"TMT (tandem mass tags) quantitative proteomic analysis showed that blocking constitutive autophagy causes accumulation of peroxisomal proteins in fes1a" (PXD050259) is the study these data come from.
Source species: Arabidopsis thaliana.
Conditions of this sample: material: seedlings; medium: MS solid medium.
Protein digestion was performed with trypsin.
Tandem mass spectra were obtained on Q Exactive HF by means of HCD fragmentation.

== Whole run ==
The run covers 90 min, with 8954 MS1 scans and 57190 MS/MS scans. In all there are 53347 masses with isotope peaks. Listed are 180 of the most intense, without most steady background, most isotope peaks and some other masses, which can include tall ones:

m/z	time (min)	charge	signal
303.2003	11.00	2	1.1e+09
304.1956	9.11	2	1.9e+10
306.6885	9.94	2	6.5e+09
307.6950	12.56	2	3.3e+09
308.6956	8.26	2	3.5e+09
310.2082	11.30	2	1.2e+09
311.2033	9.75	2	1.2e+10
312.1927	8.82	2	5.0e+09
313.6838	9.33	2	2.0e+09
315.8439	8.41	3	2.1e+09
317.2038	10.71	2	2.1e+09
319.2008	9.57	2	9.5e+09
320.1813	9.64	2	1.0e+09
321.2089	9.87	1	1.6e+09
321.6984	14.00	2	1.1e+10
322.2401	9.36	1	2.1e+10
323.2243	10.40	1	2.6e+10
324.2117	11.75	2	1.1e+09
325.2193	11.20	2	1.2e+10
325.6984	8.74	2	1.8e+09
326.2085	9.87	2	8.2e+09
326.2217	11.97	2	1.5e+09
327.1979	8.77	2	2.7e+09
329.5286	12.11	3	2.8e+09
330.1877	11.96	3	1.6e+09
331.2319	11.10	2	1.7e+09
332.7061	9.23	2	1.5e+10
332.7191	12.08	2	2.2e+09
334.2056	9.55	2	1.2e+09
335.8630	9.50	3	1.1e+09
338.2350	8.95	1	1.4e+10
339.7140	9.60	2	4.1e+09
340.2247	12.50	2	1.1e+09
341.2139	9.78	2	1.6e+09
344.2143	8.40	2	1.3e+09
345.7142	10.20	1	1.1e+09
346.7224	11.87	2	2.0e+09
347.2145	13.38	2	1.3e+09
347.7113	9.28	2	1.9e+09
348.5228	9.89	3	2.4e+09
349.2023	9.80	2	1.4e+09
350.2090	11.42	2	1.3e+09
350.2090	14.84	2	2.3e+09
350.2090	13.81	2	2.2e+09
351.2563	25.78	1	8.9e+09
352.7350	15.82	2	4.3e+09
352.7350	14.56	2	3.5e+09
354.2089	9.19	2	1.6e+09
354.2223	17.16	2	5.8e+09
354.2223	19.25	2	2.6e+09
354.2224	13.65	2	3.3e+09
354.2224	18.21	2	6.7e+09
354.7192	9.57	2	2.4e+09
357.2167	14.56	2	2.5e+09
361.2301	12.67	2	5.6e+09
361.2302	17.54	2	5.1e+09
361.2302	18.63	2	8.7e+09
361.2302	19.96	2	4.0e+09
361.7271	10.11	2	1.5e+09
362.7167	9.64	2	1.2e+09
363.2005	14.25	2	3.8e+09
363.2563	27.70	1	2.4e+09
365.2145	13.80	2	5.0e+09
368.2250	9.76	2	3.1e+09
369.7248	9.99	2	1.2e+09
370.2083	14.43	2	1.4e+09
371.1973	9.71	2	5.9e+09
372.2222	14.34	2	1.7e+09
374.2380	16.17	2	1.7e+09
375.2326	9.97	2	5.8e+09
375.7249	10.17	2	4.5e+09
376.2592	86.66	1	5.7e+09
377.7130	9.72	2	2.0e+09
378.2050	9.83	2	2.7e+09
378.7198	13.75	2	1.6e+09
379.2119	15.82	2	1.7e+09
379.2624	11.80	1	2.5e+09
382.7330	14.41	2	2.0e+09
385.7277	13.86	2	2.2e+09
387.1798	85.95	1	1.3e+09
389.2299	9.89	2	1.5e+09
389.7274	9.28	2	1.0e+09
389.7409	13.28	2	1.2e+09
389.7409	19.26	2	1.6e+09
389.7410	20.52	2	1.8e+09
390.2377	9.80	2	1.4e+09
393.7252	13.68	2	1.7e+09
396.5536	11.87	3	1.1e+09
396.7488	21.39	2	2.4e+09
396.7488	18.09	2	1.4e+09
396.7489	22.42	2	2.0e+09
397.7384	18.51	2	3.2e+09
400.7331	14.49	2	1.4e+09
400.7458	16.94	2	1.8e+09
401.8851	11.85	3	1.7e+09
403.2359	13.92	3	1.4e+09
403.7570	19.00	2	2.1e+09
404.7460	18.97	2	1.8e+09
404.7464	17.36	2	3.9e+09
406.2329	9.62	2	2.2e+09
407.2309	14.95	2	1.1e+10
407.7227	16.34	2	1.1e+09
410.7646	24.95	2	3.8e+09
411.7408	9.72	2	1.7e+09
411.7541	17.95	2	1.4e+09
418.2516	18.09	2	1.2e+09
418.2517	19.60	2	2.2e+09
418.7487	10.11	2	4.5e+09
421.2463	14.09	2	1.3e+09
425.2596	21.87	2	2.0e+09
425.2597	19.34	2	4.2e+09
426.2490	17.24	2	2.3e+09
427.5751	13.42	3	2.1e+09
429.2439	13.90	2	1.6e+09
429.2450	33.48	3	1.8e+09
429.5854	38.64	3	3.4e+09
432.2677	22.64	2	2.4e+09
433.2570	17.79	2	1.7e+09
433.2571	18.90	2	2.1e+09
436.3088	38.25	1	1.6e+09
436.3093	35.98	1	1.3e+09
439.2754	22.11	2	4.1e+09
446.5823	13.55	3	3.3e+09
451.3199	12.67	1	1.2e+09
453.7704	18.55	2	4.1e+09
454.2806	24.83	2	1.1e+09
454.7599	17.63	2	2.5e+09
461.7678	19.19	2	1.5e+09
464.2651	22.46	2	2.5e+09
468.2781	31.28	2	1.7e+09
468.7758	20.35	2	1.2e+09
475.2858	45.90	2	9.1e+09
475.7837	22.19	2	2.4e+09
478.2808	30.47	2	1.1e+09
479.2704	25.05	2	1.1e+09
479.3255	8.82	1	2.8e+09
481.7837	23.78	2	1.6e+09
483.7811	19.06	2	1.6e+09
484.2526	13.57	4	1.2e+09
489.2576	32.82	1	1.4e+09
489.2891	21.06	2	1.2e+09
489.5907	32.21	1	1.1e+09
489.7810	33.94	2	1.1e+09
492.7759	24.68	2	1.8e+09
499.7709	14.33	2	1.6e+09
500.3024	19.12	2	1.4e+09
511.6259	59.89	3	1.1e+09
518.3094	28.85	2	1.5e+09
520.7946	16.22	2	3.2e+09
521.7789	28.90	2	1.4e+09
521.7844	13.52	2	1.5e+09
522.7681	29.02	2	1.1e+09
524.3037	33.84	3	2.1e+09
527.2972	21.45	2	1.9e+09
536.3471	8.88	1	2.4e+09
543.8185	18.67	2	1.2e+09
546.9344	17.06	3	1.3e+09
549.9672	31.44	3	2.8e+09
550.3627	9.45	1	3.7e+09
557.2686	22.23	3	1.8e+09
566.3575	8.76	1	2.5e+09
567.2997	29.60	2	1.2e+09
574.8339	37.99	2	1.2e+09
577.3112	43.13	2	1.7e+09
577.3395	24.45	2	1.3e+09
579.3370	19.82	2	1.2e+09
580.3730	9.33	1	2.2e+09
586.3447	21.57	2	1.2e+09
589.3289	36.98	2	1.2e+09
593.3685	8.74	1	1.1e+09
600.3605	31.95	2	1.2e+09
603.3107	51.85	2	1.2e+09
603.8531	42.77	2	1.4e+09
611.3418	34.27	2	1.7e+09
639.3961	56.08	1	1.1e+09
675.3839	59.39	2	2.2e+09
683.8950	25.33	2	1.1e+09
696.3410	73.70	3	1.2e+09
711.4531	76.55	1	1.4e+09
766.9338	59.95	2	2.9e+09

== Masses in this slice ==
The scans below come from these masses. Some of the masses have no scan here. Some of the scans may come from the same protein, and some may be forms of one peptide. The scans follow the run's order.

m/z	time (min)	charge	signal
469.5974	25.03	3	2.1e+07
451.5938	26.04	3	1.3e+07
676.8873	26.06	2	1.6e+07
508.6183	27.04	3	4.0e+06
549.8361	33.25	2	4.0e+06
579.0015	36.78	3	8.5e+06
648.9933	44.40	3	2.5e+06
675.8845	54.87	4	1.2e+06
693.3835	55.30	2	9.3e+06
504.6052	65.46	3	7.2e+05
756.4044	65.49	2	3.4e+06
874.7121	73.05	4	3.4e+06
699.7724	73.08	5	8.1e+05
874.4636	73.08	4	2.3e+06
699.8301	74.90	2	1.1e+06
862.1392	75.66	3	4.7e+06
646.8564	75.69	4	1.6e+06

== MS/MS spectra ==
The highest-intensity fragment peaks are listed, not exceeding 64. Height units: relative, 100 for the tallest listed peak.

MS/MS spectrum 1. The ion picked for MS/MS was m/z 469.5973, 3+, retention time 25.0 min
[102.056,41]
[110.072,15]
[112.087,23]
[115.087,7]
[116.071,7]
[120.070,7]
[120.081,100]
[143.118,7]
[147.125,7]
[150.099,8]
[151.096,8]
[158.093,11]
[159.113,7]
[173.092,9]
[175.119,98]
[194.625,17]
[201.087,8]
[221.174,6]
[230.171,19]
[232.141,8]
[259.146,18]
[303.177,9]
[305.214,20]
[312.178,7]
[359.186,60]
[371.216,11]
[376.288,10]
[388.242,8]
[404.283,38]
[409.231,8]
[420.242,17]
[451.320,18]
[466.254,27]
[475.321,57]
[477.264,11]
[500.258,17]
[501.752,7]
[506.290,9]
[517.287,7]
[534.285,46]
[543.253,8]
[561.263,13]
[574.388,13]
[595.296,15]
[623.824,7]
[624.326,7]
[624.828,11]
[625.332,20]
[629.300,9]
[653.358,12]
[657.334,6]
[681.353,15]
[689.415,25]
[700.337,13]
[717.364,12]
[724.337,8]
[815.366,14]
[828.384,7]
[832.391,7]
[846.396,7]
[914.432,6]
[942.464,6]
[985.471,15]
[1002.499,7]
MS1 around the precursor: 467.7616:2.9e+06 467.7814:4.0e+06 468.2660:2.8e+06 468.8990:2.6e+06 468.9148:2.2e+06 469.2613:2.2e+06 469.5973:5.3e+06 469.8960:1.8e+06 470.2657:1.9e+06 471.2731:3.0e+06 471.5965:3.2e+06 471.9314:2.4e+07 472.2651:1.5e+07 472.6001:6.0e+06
Labelled peaks: {"175.12": "y1 +R", "388.24": "y3 +GR", "194.63": "y3(2+)", "517.29": "y4 +E", "259.15": "y4(2+)", "717.36": "y6 +AE", "359.19": "y6(2+)", "832.39": "y7 +D", "1002.50": "y9 +AV", "501.75": "y9(2+)", "404.28": "b1 +[+304.2071]-V", "475.32": "b2 +A", "574.39": "b3 +V", "689.42": "b4 +D", "158.09": "y1-NH3", "371.22": "y3-NH3", "500.26": "y4-NH3", "629.30": "y5-NH3", "700.34": "y6-NH3", "815.37": "y7-NH3", "914.43": "y8-NH3", "985.47": "y9-NH3", "376.29": "a1", "173.09": "internal-AE-CO", "201.09": "internal-AE", "102.06": "imm E", "112.09": "imm R-NH3", "305.21": "whole tag"}
Assignment: [+304.2071]-VAVDAEEGRR picked at isotope +1, 99%

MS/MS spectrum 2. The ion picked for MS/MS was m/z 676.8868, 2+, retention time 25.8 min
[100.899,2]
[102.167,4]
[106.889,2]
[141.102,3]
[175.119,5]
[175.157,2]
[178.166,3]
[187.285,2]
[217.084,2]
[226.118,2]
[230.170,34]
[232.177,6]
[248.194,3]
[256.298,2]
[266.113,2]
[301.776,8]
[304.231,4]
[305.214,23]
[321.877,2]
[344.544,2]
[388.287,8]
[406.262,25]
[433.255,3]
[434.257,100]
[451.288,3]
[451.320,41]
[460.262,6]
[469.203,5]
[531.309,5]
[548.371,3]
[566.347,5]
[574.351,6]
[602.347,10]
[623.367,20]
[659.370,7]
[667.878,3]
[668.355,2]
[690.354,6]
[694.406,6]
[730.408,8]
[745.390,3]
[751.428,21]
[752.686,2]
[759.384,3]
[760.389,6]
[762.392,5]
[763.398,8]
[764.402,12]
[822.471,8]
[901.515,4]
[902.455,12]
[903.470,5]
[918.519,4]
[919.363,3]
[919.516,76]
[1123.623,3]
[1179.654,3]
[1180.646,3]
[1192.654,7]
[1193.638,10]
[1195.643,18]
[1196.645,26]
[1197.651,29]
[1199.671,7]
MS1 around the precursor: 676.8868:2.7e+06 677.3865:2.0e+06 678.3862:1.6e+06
Labelled peaks: {"451.32": "y1 +K[+304.2071]", "566.35": "y2 +D", "623.37": "y3 +G", "694.41": "y4 +A", "751.43": "y5 +G", "822.47": "y6 +A", "919.52": "y7 +P", "460.26": "y7(2+)", "434.26": "b1 +[+304.2071]-E", "531.31": "b2 +P", "602.35": "b3 +A", "659.37": "b4 +G", "730.41": "b5 +A", "902.46": "b7 +GD", "406.26": "a1", "574.35": "a3", "667.88": "precursor-H2O(2+)", "226.12": "internal-PAG", "469.20": "internal-PAGAGD", "305.21": "whole tag"}
Assignment: [+304.2071]-EPAGAGDK[+304.2071], 99%

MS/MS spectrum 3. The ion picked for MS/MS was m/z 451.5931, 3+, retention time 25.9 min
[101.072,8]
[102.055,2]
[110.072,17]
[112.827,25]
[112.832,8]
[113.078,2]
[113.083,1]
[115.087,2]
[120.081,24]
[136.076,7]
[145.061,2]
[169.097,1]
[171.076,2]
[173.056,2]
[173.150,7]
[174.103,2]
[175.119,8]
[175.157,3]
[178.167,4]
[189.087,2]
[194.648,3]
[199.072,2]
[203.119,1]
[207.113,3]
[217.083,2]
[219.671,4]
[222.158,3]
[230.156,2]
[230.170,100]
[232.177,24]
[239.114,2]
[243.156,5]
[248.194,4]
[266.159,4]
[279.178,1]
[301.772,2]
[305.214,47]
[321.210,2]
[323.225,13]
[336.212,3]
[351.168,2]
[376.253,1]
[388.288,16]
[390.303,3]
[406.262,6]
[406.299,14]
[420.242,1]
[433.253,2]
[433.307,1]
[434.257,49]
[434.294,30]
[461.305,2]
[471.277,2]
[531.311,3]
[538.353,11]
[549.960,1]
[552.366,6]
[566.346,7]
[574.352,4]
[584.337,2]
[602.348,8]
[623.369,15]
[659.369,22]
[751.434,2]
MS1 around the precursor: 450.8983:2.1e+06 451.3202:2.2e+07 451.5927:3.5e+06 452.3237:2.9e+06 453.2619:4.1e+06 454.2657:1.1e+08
The same neutral mass as scan 2, in a different charge state and at about the same time. Recurring here: that scan's b1, b2, b3, b4, y2, y3 and y5.
Labelled peaks: {"566.35": "y2 +DK[+304.2071]", "623.37": "y3 +G", "751.43": "y5 +GA", "434.26": "b1 +[+304.2071]-E", "531.31": "b2 +P", "602.35": "b3 +A", "659.37": "b4 +G", "433.31": "y1-H2O", "434.29": "y1-NH3", "584.34": "b3-H2O", "406.26": "a1", "574.35": "a3", "102.06": "imm E", "305.21": "whole tag"}
Assignment: [+304.2071]-EPAGAGDK[+304.2071], 99%

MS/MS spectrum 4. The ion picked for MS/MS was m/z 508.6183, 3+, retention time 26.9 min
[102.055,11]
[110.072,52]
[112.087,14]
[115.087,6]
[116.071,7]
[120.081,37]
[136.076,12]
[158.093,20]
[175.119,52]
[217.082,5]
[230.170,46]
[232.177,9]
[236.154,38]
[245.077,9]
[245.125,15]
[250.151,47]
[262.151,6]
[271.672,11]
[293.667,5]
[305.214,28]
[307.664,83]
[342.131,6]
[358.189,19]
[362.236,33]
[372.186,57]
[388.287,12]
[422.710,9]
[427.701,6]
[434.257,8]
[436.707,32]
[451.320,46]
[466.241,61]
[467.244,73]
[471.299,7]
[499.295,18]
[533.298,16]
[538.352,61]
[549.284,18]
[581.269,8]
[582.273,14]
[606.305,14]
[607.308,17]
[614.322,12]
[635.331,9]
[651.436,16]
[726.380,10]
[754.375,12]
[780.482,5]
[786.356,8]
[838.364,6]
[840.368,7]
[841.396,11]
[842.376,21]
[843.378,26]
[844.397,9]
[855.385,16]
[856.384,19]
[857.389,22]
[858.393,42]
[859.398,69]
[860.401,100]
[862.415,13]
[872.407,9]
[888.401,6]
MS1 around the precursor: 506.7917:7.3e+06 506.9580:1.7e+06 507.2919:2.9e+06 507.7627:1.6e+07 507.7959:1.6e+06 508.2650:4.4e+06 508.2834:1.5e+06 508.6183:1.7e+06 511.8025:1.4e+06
Labelled peaks: {"451.32": "y1 +K[+304.2071]", "538.35": "y2 +S", "651.44": "y3 +I", "780.48": "y4 +E", "362.24": "b1 +[+304.2071]-G", "499.30": "b2 +H", "250.15": "b2(2+)", "614.32": "b3 +D", "307.66": "b3(2+)", "372.19": "b4(2+) +E", "872.41": "b5 +E", "436.71": "b5(2+)", "427.70": "b5-H2O(2+)", "471.30": "a2", "102.06": "imm E", "110.07": "imm H", "305.21": "whole tag"}
Assignment: [+304.2071]-GHDEEISK[+304.2071] picked at isotope +1, 99%

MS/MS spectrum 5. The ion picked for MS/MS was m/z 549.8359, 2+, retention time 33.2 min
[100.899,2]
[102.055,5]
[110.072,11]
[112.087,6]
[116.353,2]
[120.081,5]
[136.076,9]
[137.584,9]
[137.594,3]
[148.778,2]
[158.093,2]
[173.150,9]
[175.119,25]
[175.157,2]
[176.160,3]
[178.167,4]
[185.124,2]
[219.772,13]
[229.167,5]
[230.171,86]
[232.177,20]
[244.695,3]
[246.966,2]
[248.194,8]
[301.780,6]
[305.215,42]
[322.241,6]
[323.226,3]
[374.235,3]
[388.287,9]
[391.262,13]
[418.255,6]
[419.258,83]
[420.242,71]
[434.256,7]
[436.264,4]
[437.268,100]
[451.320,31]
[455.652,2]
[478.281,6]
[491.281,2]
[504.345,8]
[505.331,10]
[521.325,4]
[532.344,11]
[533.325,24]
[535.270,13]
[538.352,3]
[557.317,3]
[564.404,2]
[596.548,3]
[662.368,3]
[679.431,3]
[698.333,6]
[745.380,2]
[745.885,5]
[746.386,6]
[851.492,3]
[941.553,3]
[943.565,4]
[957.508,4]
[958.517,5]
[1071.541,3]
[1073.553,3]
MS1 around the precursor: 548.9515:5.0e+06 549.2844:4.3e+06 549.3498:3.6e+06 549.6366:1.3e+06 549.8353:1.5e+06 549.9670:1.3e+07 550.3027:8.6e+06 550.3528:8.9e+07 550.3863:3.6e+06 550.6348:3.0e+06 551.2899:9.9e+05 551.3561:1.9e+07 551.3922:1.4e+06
Labelled peaks: none
Assignment: no reliable match

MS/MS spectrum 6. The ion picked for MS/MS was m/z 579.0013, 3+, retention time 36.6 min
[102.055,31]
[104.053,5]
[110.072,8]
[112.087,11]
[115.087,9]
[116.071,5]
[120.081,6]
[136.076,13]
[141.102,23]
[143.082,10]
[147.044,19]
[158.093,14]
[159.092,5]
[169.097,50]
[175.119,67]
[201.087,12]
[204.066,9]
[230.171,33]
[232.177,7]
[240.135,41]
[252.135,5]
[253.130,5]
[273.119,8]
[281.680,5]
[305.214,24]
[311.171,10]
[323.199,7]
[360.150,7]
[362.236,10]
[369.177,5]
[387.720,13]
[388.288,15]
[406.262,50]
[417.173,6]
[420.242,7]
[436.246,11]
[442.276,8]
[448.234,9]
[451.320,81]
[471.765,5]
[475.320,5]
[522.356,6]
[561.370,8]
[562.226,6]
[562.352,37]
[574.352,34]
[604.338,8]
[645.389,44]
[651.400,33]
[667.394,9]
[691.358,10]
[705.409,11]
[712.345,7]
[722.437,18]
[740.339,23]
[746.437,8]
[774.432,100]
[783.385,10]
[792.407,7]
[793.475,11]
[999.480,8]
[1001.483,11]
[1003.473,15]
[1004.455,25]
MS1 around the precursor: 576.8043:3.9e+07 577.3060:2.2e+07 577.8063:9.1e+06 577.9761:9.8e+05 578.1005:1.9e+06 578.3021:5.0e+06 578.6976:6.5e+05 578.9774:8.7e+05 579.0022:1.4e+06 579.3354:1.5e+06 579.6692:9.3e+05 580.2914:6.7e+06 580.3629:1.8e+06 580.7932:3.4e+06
Labelled peaks: {"451.32": "y1 +K[+304.2071]", "651.40": "y3 +AE", "722.44": "y4 +A", "793.48": "y5 +A", "406.26": "b1 +[+304.2071]-T", "574.35": "b3 +PA", "645.39": "b4 +A", "774.43": "b5 +E", "562.35": "y2-H2O", "281.68": "y2-H2O(2+)", "705.41": "y4-NH3", "475.32": "a2", "746.44": "a5", "240.14": "internal-PAA", "311.17": "internal-PAAA", "369.18": "internal-PAAE", "102.06": "imm E", "305.21": "whole tag"}
Assignment: [+304.2071]-TPAAEPAAAAEK[+304.2071], 99%

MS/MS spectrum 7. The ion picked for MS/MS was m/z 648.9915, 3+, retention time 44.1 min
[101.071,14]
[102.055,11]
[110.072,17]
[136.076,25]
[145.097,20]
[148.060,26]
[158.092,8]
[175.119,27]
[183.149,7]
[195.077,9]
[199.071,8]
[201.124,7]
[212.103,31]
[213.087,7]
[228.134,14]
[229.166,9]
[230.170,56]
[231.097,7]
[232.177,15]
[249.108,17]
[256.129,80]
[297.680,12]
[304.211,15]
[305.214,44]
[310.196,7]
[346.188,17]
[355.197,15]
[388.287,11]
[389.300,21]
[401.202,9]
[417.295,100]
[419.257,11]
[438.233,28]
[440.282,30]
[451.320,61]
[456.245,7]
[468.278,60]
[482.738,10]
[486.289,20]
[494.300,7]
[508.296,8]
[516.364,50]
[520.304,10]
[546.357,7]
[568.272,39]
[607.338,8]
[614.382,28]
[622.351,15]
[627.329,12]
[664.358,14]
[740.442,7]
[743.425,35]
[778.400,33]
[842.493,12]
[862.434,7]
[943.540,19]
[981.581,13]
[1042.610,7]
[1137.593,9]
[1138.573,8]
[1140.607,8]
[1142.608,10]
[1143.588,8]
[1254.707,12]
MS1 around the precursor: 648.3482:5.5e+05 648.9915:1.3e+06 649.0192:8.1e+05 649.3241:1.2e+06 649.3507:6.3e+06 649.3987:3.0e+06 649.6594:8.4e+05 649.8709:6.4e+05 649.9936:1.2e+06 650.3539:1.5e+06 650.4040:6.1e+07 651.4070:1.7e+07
Labelled peaks: {"148.06": "y1 +E", "249.11": "y2 +T", "419.26": "b1 +[+304.2071]-N", "520.30": "b2 +T", "607.34": "b3 +S", "664.36": "b4 +G", "778.40": "b5 +N", "231.10": "y2-H2O", "101.07": "imm Q", "102.06": "imm E", "110.07": "imm H", "305.21": "whole tag"}
Assignment: [+304.2071]-NTSGNPLQNHSLETE, 85%

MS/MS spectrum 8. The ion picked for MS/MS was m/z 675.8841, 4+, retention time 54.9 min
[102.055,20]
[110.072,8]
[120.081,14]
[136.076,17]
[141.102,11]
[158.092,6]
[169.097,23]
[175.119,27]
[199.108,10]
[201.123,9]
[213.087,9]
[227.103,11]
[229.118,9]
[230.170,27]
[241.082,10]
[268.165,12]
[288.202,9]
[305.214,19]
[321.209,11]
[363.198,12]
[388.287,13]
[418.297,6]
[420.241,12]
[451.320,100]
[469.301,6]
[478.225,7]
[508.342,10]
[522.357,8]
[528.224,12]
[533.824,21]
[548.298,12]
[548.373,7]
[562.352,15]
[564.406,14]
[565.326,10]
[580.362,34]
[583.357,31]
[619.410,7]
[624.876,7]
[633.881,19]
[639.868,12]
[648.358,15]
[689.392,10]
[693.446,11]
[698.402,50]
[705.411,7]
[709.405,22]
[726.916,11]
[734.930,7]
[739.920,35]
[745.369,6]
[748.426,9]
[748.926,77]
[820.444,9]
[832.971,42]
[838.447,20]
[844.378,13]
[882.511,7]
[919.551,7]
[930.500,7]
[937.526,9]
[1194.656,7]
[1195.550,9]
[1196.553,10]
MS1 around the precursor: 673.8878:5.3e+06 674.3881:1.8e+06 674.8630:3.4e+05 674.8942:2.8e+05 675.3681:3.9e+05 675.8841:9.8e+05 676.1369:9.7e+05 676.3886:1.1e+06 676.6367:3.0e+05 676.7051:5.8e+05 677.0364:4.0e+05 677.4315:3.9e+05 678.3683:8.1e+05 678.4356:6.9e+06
Labelled peaks: {"451.32": "y1 +K[+304.2071]", "580.36": "y2 +E", "709.41": "y3 +E", "838.45": "y4 +E", "469.30": "b3(2+) +[+304.2071]-K[+304.2071]AE", "533.82": "b4(2+) +E", "583.36": "b5(2+) +V", "633.88": "b6(2+) +T", "698.40": "b7(2+) +E", "748.93": "b8(2+) +T", "832.97": "b10(2+) +PA", "882.51": "b11(2+) +V", "562.35": "y2-H2O", "820.44": "y4-H2O", "624.88": "b6-H2O(2+)", "689.39": "b7-H2O(2+)", "739.92": "b8-H2O(2+)", "141.10": "internal-PA-CO", "169.10": "internal-PA", "199.11": "internal-TP", "201.12": "internal-VT", "229.12": "internal-EV", "268.17": "internal-PAV", "102.06": "imm E", "305.21": "whole tag"}
Assignment: [+304.2071]-K[+304.2071]AEEVTETPAVVEEEK[+304.2071], 99%

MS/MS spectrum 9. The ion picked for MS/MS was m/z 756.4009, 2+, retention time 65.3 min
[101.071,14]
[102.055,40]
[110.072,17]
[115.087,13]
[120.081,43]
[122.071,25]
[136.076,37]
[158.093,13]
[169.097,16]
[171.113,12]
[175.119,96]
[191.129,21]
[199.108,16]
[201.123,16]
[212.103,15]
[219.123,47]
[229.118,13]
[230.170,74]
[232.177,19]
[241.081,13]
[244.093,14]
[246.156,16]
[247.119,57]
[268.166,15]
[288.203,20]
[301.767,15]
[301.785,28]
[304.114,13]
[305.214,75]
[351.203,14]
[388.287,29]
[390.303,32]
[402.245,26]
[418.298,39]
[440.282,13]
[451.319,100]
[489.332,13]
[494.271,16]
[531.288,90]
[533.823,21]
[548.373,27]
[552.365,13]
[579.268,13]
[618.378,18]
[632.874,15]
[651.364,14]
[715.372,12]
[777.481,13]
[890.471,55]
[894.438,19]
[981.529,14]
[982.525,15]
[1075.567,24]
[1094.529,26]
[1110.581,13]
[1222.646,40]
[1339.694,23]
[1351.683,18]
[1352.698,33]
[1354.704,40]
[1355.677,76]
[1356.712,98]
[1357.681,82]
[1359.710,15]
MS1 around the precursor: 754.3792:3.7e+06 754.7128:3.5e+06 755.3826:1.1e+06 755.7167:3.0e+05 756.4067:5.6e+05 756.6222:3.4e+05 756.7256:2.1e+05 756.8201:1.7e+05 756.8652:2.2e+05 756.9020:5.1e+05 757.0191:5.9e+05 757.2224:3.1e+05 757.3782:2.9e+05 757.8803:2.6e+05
Labelled peaks: {"175.12": "y1 +R", "288.20": "y2 +I", "402.25": "y3 +N", "531.29": "y4 +E", "894.44": "y7 +TFD", "418.30": "b1 +[+304.2071]-I", "489.33": "b2 +A", "618.38": "b3 +E", "981.53": "b6 +TFD", "158.09": "y1-NH3", "390.30": "a1", "102.06": "imm E", "120.08": "imm F", "305.21": "whole tag", "982.53": "b6 13C"}
Assignment: [+304.2071]-IAETFDENIR, 90%

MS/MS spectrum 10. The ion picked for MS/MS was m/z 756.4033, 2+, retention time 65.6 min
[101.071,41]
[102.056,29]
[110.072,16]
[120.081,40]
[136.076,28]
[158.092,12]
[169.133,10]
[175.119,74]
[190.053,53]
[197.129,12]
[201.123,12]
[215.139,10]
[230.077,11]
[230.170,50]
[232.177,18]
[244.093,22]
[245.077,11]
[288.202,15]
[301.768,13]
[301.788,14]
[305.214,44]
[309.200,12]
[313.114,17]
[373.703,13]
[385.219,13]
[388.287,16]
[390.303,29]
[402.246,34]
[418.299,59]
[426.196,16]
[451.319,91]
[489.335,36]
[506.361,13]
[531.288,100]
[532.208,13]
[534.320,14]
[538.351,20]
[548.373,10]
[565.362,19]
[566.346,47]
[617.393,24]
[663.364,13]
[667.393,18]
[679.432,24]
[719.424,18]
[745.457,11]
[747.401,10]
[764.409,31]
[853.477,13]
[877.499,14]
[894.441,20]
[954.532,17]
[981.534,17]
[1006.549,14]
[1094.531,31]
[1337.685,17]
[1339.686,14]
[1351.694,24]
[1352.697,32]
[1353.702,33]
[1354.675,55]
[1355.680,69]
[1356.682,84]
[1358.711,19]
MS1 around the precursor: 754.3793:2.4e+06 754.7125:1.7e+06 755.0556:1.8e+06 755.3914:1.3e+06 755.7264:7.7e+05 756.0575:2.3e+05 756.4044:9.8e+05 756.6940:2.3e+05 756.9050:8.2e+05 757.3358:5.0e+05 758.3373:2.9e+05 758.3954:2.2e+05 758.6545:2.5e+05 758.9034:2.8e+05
The same precursor as scan 9 and at about the same time. The peaks in common include scan 9's b1, b2, y1, y2, y3, y4 and y7.
Labelled peaks: {"175.12": "y1 +R", "288.20": "y2 +I", "402.25": "y3 +N", "531.29": "y4 +E", "894.44": "y7 +TFD", "418.30": "b1 +[+304.2071]-I", "489.34": "b2 +A", "719.42": "b4 +ET", "1337.69": "b9", "158.09": "y1-NH3", "385.22": "y3-NH3", "390.30": "a1", "747.40": "precursor-H2O(2+)", "102.06": "imm E", "120.08": "imm F", "305.21": "whole tag"}
Assignment: [+304.2071]-IAETFDENIR, 99%

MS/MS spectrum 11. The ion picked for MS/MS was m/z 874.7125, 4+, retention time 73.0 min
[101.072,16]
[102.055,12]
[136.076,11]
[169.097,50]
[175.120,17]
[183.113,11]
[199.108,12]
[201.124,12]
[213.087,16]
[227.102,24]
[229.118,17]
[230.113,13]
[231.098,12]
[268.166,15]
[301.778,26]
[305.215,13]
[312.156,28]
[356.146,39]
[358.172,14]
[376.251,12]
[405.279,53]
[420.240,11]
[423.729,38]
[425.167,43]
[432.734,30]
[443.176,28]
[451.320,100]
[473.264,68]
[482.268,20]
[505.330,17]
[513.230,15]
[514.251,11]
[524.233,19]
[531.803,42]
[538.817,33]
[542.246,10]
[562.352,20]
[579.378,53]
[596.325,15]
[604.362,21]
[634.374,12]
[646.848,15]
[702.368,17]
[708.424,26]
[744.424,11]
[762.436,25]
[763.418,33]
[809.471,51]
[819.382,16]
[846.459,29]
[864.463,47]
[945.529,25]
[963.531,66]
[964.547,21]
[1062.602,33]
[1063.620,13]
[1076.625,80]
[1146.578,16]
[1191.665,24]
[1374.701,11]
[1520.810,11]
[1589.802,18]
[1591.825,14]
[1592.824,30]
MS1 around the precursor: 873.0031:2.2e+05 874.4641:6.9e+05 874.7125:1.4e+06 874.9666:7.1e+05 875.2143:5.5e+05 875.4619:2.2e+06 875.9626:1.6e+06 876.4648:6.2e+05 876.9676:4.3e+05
Labelled peaks: {"451.32": "y1 +K[+304.2071]", "579.38": "y2 +Q", "708.42": "y3 +E", "809.47": "y4 +T", "1076.63": "y7 +PAV", "538.82": "y7(2+)", "505.33": "b2 +[+304.2071]-TV", "634.37": "b3 +E", "763.42": "b4 +E", "864.46": "b5 +T", "963.53": "b6 +V", "1062.60": "b7 +V", "1520.81": "b11", "562.35": "y2-NH3", "846.46": "b5-H2O", "945.53": "b6-H2O", "268.17": "internal-VPA", "356.15": "internal-PEE", "358.17": "internal-TQQ", "443.18": "internal-PEES", "542.25": "internal-PEESV", "101.07": "imm Q", "102.06": "imm E", "305.22": "whole tag"}
Assignment: [+304.2071]-TVEETVVETEVTQQPEESVPAVTEQK[+304.2071] picked at isotope +1, 95%

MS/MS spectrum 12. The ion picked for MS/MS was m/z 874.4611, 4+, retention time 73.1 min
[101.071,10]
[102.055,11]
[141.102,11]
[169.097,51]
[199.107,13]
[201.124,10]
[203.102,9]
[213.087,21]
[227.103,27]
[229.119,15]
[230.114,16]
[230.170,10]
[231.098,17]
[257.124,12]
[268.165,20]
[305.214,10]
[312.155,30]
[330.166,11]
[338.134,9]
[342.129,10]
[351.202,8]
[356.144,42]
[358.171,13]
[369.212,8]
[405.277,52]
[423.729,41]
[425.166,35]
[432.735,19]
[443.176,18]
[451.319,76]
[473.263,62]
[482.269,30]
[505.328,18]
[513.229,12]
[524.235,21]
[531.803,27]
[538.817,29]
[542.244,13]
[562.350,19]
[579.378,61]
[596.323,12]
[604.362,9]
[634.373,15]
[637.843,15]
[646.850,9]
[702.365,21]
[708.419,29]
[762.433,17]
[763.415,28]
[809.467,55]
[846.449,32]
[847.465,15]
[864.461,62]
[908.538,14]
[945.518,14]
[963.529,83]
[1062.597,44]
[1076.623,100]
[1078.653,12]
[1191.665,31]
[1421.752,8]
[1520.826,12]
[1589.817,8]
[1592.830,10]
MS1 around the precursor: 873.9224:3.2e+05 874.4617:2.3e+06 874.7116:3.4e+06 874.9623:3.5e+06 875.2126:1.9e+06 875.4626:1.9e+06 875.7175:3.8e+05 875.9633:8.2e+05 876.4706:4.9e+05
Labelled peaks: {"451.32": "y1 +K[+304.2071]", "579.38": "y2 +Q", "708.42": "y3 +E", "809.47": "y4 +T", "908.54": "y5 +V", "1076.62": "y7 +PA", "538.82": "y7(2+)", "505.33": "b2 +[+304.2071]-TV", "634.37": "b3 +E", "763.42": "b4 +E", "864.46": "b5 +T", "963.53": "b6 +V", "1062.60": "b7 +V", "562.35": "y2-NH3", "846.45": "b5-H2O", "945.52": "b6-H2O", "141.10": "internal-PA-CO", "169.10": "internal-PA", "199.11": "internal-PE-CO", "201.12": "internal-TV", "203.10": "internal-ET-CO", "213.09": "internal-ET-H2O", "227.10": "internal-PE", "229.12": "internal-VE", "230.11": "internal-TQ", "231.10": "internal-ET", "257.12": "internal-QQ", "268.17": "internal-VPA", "312.16": "internal-ETV-H2O", "330.17": "internal-ETV", "338.13": "internal-PEE-H2O", "356.14": "internal-PEE", "358.17": "internal-TQQ", "369.21": "internal-PAVT", "443.18": "internal-PEES", "542.24": "internal-PEESV", "101.07": "imm Q", "102.06": "imm E", "305.21": "whole tag"}
Assignment: [+304.2071]-TVEETVVETEVTQQPEESVPAVTEQK[+304.2071], 99%

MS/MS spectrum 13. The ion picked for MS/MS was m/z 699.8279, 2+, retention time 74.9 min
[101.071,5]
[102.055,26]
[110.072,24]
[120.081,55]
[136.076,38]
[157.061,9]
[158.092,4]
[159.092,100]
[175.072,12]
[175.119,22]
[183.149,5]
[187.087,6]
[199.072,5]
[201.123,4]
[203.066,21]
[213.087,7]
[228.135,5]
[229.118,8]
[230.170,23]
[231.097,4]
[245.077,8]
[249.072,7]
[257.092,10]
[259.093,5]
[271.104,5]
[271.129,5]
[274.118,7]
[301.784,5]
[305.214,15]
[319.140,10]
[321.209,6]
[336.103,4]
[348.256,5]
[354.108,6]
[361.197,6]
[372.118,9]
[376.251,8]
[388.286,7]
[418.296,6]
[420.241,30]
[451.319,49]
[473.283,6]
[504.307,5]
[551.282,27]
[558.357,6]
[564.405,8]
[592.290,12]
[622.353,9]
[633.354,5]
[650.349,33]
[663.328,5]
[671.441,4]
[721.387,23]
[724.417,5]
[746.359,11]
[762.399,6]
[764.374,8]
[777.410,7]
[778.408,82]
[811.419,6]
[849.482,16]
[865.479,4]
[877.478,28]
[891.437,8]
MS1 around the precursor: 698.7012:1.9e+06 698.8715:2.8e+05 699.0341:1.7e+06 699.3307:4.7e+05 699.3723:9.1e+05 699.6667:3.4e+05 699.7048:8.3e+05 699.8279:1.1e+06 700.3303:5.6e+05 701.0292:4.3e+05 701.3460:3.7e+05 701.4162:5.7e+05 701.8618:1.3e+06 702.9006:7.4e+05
Labelled peaks: {"249.07": "y2 +DD", "336.10": "y3 +S", "420.24": "b1 +[+304.2071]-D", "551.28": "b2 +M", "650.35": "b3 +V", "721.39": "b4 +A", "778.41": "b5 +G", "877.48": "b6 +V", "622.35": "a3", "849.48": "a6", "228.14": "internal-VAG", "159.09": "imm W", "305.21": "whole tag"}
Assignment: [+304.2071]-DMVAGVWSDD, 99%

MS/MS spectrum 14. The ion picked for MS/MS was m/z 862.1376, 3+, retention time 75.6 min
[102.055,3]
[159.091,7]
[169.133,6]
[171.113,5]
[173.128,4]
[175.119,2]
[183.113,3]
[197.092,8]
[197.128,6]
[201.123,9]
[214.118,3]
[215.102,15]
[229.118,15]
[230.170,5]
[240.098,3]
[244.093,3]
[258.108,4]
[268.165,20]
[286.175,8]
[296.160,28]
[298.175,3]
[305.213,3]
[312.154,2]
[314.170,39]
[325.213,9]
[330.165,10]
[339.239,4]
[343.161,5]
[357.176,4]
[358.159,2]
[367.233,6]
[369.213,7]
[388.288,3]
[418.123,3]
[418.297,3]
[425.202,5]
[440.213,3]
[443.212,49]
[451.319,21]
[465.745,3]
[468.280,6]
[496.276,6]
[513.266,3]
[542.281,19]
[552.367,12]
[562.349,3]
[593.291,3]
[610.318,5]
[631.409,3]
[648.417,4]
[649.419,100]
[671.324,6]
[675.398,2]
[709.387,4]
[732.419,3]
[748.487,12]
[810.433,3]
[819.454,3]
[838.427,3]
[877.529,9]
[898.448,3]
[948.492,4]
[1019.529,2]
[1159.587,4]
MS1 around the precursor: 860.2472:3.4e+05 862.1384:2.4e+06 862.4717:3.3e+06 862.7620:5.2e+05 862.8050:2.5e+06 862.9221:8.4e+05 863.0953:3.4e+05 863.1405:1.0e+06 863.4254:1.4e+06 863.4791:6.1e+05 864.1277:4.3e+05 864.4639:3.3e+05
Labelled peaks: {"451.32": "y1 +K[+304.2071]", "552.37": "y2 +T", "649.42": "y3 +P", "325.21": "y3(2+)", "748.49": "y4 +V", "877.53": "y5 +E", "215.10": "b2 +[+42.0106]-AT", "314.17": "b3 +V", "443.21": "b4 +E", "542.28": "b5 +V", "671.32": "b6 +E", "898.45": "b8 +QV", "631.41": "y3-H2O", "197.09": "b2-H2O", "296.16": "b3-H2O", "425.20": "b4-H2O", "286.18": "a3", "169.13": "internal-PV-CO", "171.11": "internal-VA", "173.13": "internal-TV-CO", "183.11": "internal-TV-H2O", "197.13": "internal-PV", "201.12": "internal-TV", "214.12": "internal-NV", "229.12": "internal-VE", "240.10": "internal-EQ-H2O", "244.09": "internal-EN", "258.11": "internal-EQ", "268.17": "internal-PVA", "298.18": "internal-VTP", "312.15": "internal-TVE-H2O", "330.17": "internal-TVE", "343.16": "internal-VEN", "357.18": "internal-VEQ", "358.16": "internal-EVE", "367.23": "internal-PVAV", "369.21": "internal-TPVA", "496.28": "internal-PVAVE", "610.32": "internal-PVAVEN", "102.06": "imm E", "305.21": "whole tag"}
Assignment: [+42.0106]-ATVEVEQVTPVAVENVEVPTK[+304.2071], 99%

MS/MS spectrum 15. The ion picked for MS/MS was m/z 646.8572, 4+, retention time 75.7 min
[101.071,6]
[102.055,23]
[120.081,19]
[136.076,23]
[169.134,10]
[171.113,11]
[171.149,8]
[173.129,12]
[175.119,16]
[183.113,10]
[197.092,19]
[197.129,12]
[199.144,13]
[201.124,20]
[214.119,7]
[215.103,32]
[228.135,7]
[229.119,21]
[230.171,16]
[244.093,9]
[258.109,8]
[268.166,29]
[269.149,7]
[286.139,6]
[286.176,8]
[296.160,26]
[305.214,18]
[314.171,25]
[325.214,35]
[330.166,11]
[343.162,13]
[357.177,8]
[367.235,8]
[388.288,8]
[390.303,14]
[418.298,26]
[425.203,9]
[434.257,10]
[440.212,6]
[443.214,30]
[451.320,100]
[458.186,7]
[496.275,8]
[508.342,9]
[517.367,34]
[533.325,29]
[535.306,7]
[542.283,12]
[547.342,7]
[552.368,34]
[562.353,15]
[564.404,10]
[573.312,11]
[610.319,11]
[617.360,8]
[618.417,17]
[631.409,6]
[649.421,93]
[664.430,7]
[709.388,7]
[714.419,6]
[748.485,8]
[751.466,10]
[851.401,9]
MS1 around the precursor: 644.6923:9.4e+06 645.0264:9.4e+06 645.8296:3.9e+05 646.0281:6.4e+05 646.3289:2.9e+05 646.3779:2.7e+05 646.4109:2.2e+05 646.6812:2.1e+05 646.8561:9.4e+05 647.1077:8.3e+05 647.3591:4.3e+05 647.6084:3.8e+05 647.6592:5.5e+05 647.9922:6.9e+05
The same neutral mass as scan 14, at another charge and at about the same time. Shared peaks include that scan's b3, b4, b5, y1, y2, y3, y3(2+) and y4.
Labelled peaks: {"451.32": "y1 +K[+304.2071]", "552.37": "y2 +T", "649.42": "y3 +P", "325.21": "y3(2+)", "748.49": "y4 +V", "215.10": "b2 +[+42.0106]-AT", "314.17": "b3 +V", "443.21": "b4 +E", "542.28": "b5 +V", "631.41": "y3-H2O", "197.09": "b2-H2O", "296.16": "b3-H2O", "425.20": "b4-H2O", "286.18": "a3", "169.13": "internal-PV-CO", "171.11": "internal-VA", "173.13": "internal-TV-CO", "183.11": "internal-TV-H2O", "197.13": "internal-PV", "201.12": "internal-TV", "214.12": "internal-NV", "228.14": "internal-QV", "229.12": "internal-VE", "244.09": "internal-EN", "258.11": "internal-EQ", "268.17": "internal-PVA", "330.17": "internal-TVE", "343.16": "internal-VEN", "357.18": "internal-VEQ", "367.24": "internal-PVAV", "496.28": "internal-PVAVE", "610.32": "internal-PVAVEN", "101.07": "imm Q", "102.06": "imm E", "305.21": "whole tag"}
Assignment: [+42.0106]-ATVEVEQVTPVAVENVEVPTK[+304.2071], 90%

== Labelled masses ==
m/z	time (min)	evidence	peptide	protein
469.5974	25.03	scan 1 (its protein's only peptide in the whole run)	[+304.2071]-VAVDAEEGRR picked at isotope +1	IMPA1 (or a close relative) (rests on one peptide)
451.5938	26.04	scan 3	[+304.2071]-EPAGAGDK[+304.2071]	At5g22880
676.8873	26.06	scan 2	[+304.2071]-EPAGAGDK[+304.2071]	At5g22880
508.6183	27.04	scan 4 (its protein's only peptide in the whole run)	[+304.2071]-GHDEEISK[+304.2071] picked at isotope +1	BIR2 (rests on one peptide)
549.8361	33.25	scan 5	unassigned	-
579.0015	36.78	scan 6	[+304.2071]-TPAAEPAAAAEK[+304.2071]	At5g22880
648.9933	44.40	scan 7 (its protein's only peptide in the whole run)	[+304.2071]-NTSGNPLQNHSLETE	Emb1273 (A0A178W402) (rests on one peptide)
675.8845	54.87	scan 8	[+304.2071]-K[+304.2071]AEEVTETPAVVEEEK[+304.2071]	CCaP2
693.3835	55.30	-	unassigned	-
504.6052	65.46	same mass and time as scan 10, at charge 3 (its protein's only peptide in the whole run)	[+304.2071]-IAETFDENIR	BIR2 (rests on one peptide)
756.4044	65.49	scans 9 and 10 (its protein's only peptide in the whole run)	[+304.2071]-IAETFDENIR	BIR2 (rests on one peptide)
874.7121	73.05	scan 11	[+304.2071]-TVEETVVETEVTQQPEESVPAVTEQK[+304.2071] picked at isotope +1	CCaP2
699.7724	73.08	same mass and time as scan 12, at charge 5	[+304.2071]-TVEETVVETEVTQQPEESVPAVTEQK[+304.2071]	CCaP2
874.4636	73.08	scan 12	[+304.2071]-TVEETVVETEVTQQPEESVPAVTEQK[+304.2071]	CCaP2
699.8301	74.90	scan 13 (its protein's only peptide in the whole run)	[+304.2071]-DMVAGVWSDD	IMPA1 (rests on one peptide)
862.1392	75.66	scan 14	[+42.0106]-ATVEVEQVTPVAVENVEVPTK[+304.2071]	CCaP2
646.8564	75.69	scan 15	[+42.0106]-ATVEVEQVTPVAVENVEVPTK[+304.2071]	CCaP2

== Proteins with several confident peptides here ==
- Scans 1 and 13: 2 peptides of Importin subunit alpha-1 (IMPA1, Q96321). These scans cover residues 18-27 and 76-85 of its 532 residues. 1 of the peptides could also come from a close relative.
- Scans 2, 3 and 6: 2 peptides of Histone H2B.10 (At5g22880, Q9FFC0). These scans cover residues 17-28 and 39-46 of its 145 residues.
- Scans 4, 9 and 10: 2 peptides of Inactive LRR receptor-like serine/threonine-protein kinase BIR2 (BIR2, Q9LSI9). These scans cover residues 530-539 and 542-549 of its 605 residues.
- Scans 8, 11, 12, 14 and 15: 3 peptides of Cytosolic calcium-binding protein 2 (CCaP2, O65370). These scans cover residues 2-48 and 98-113 of its 138 residues.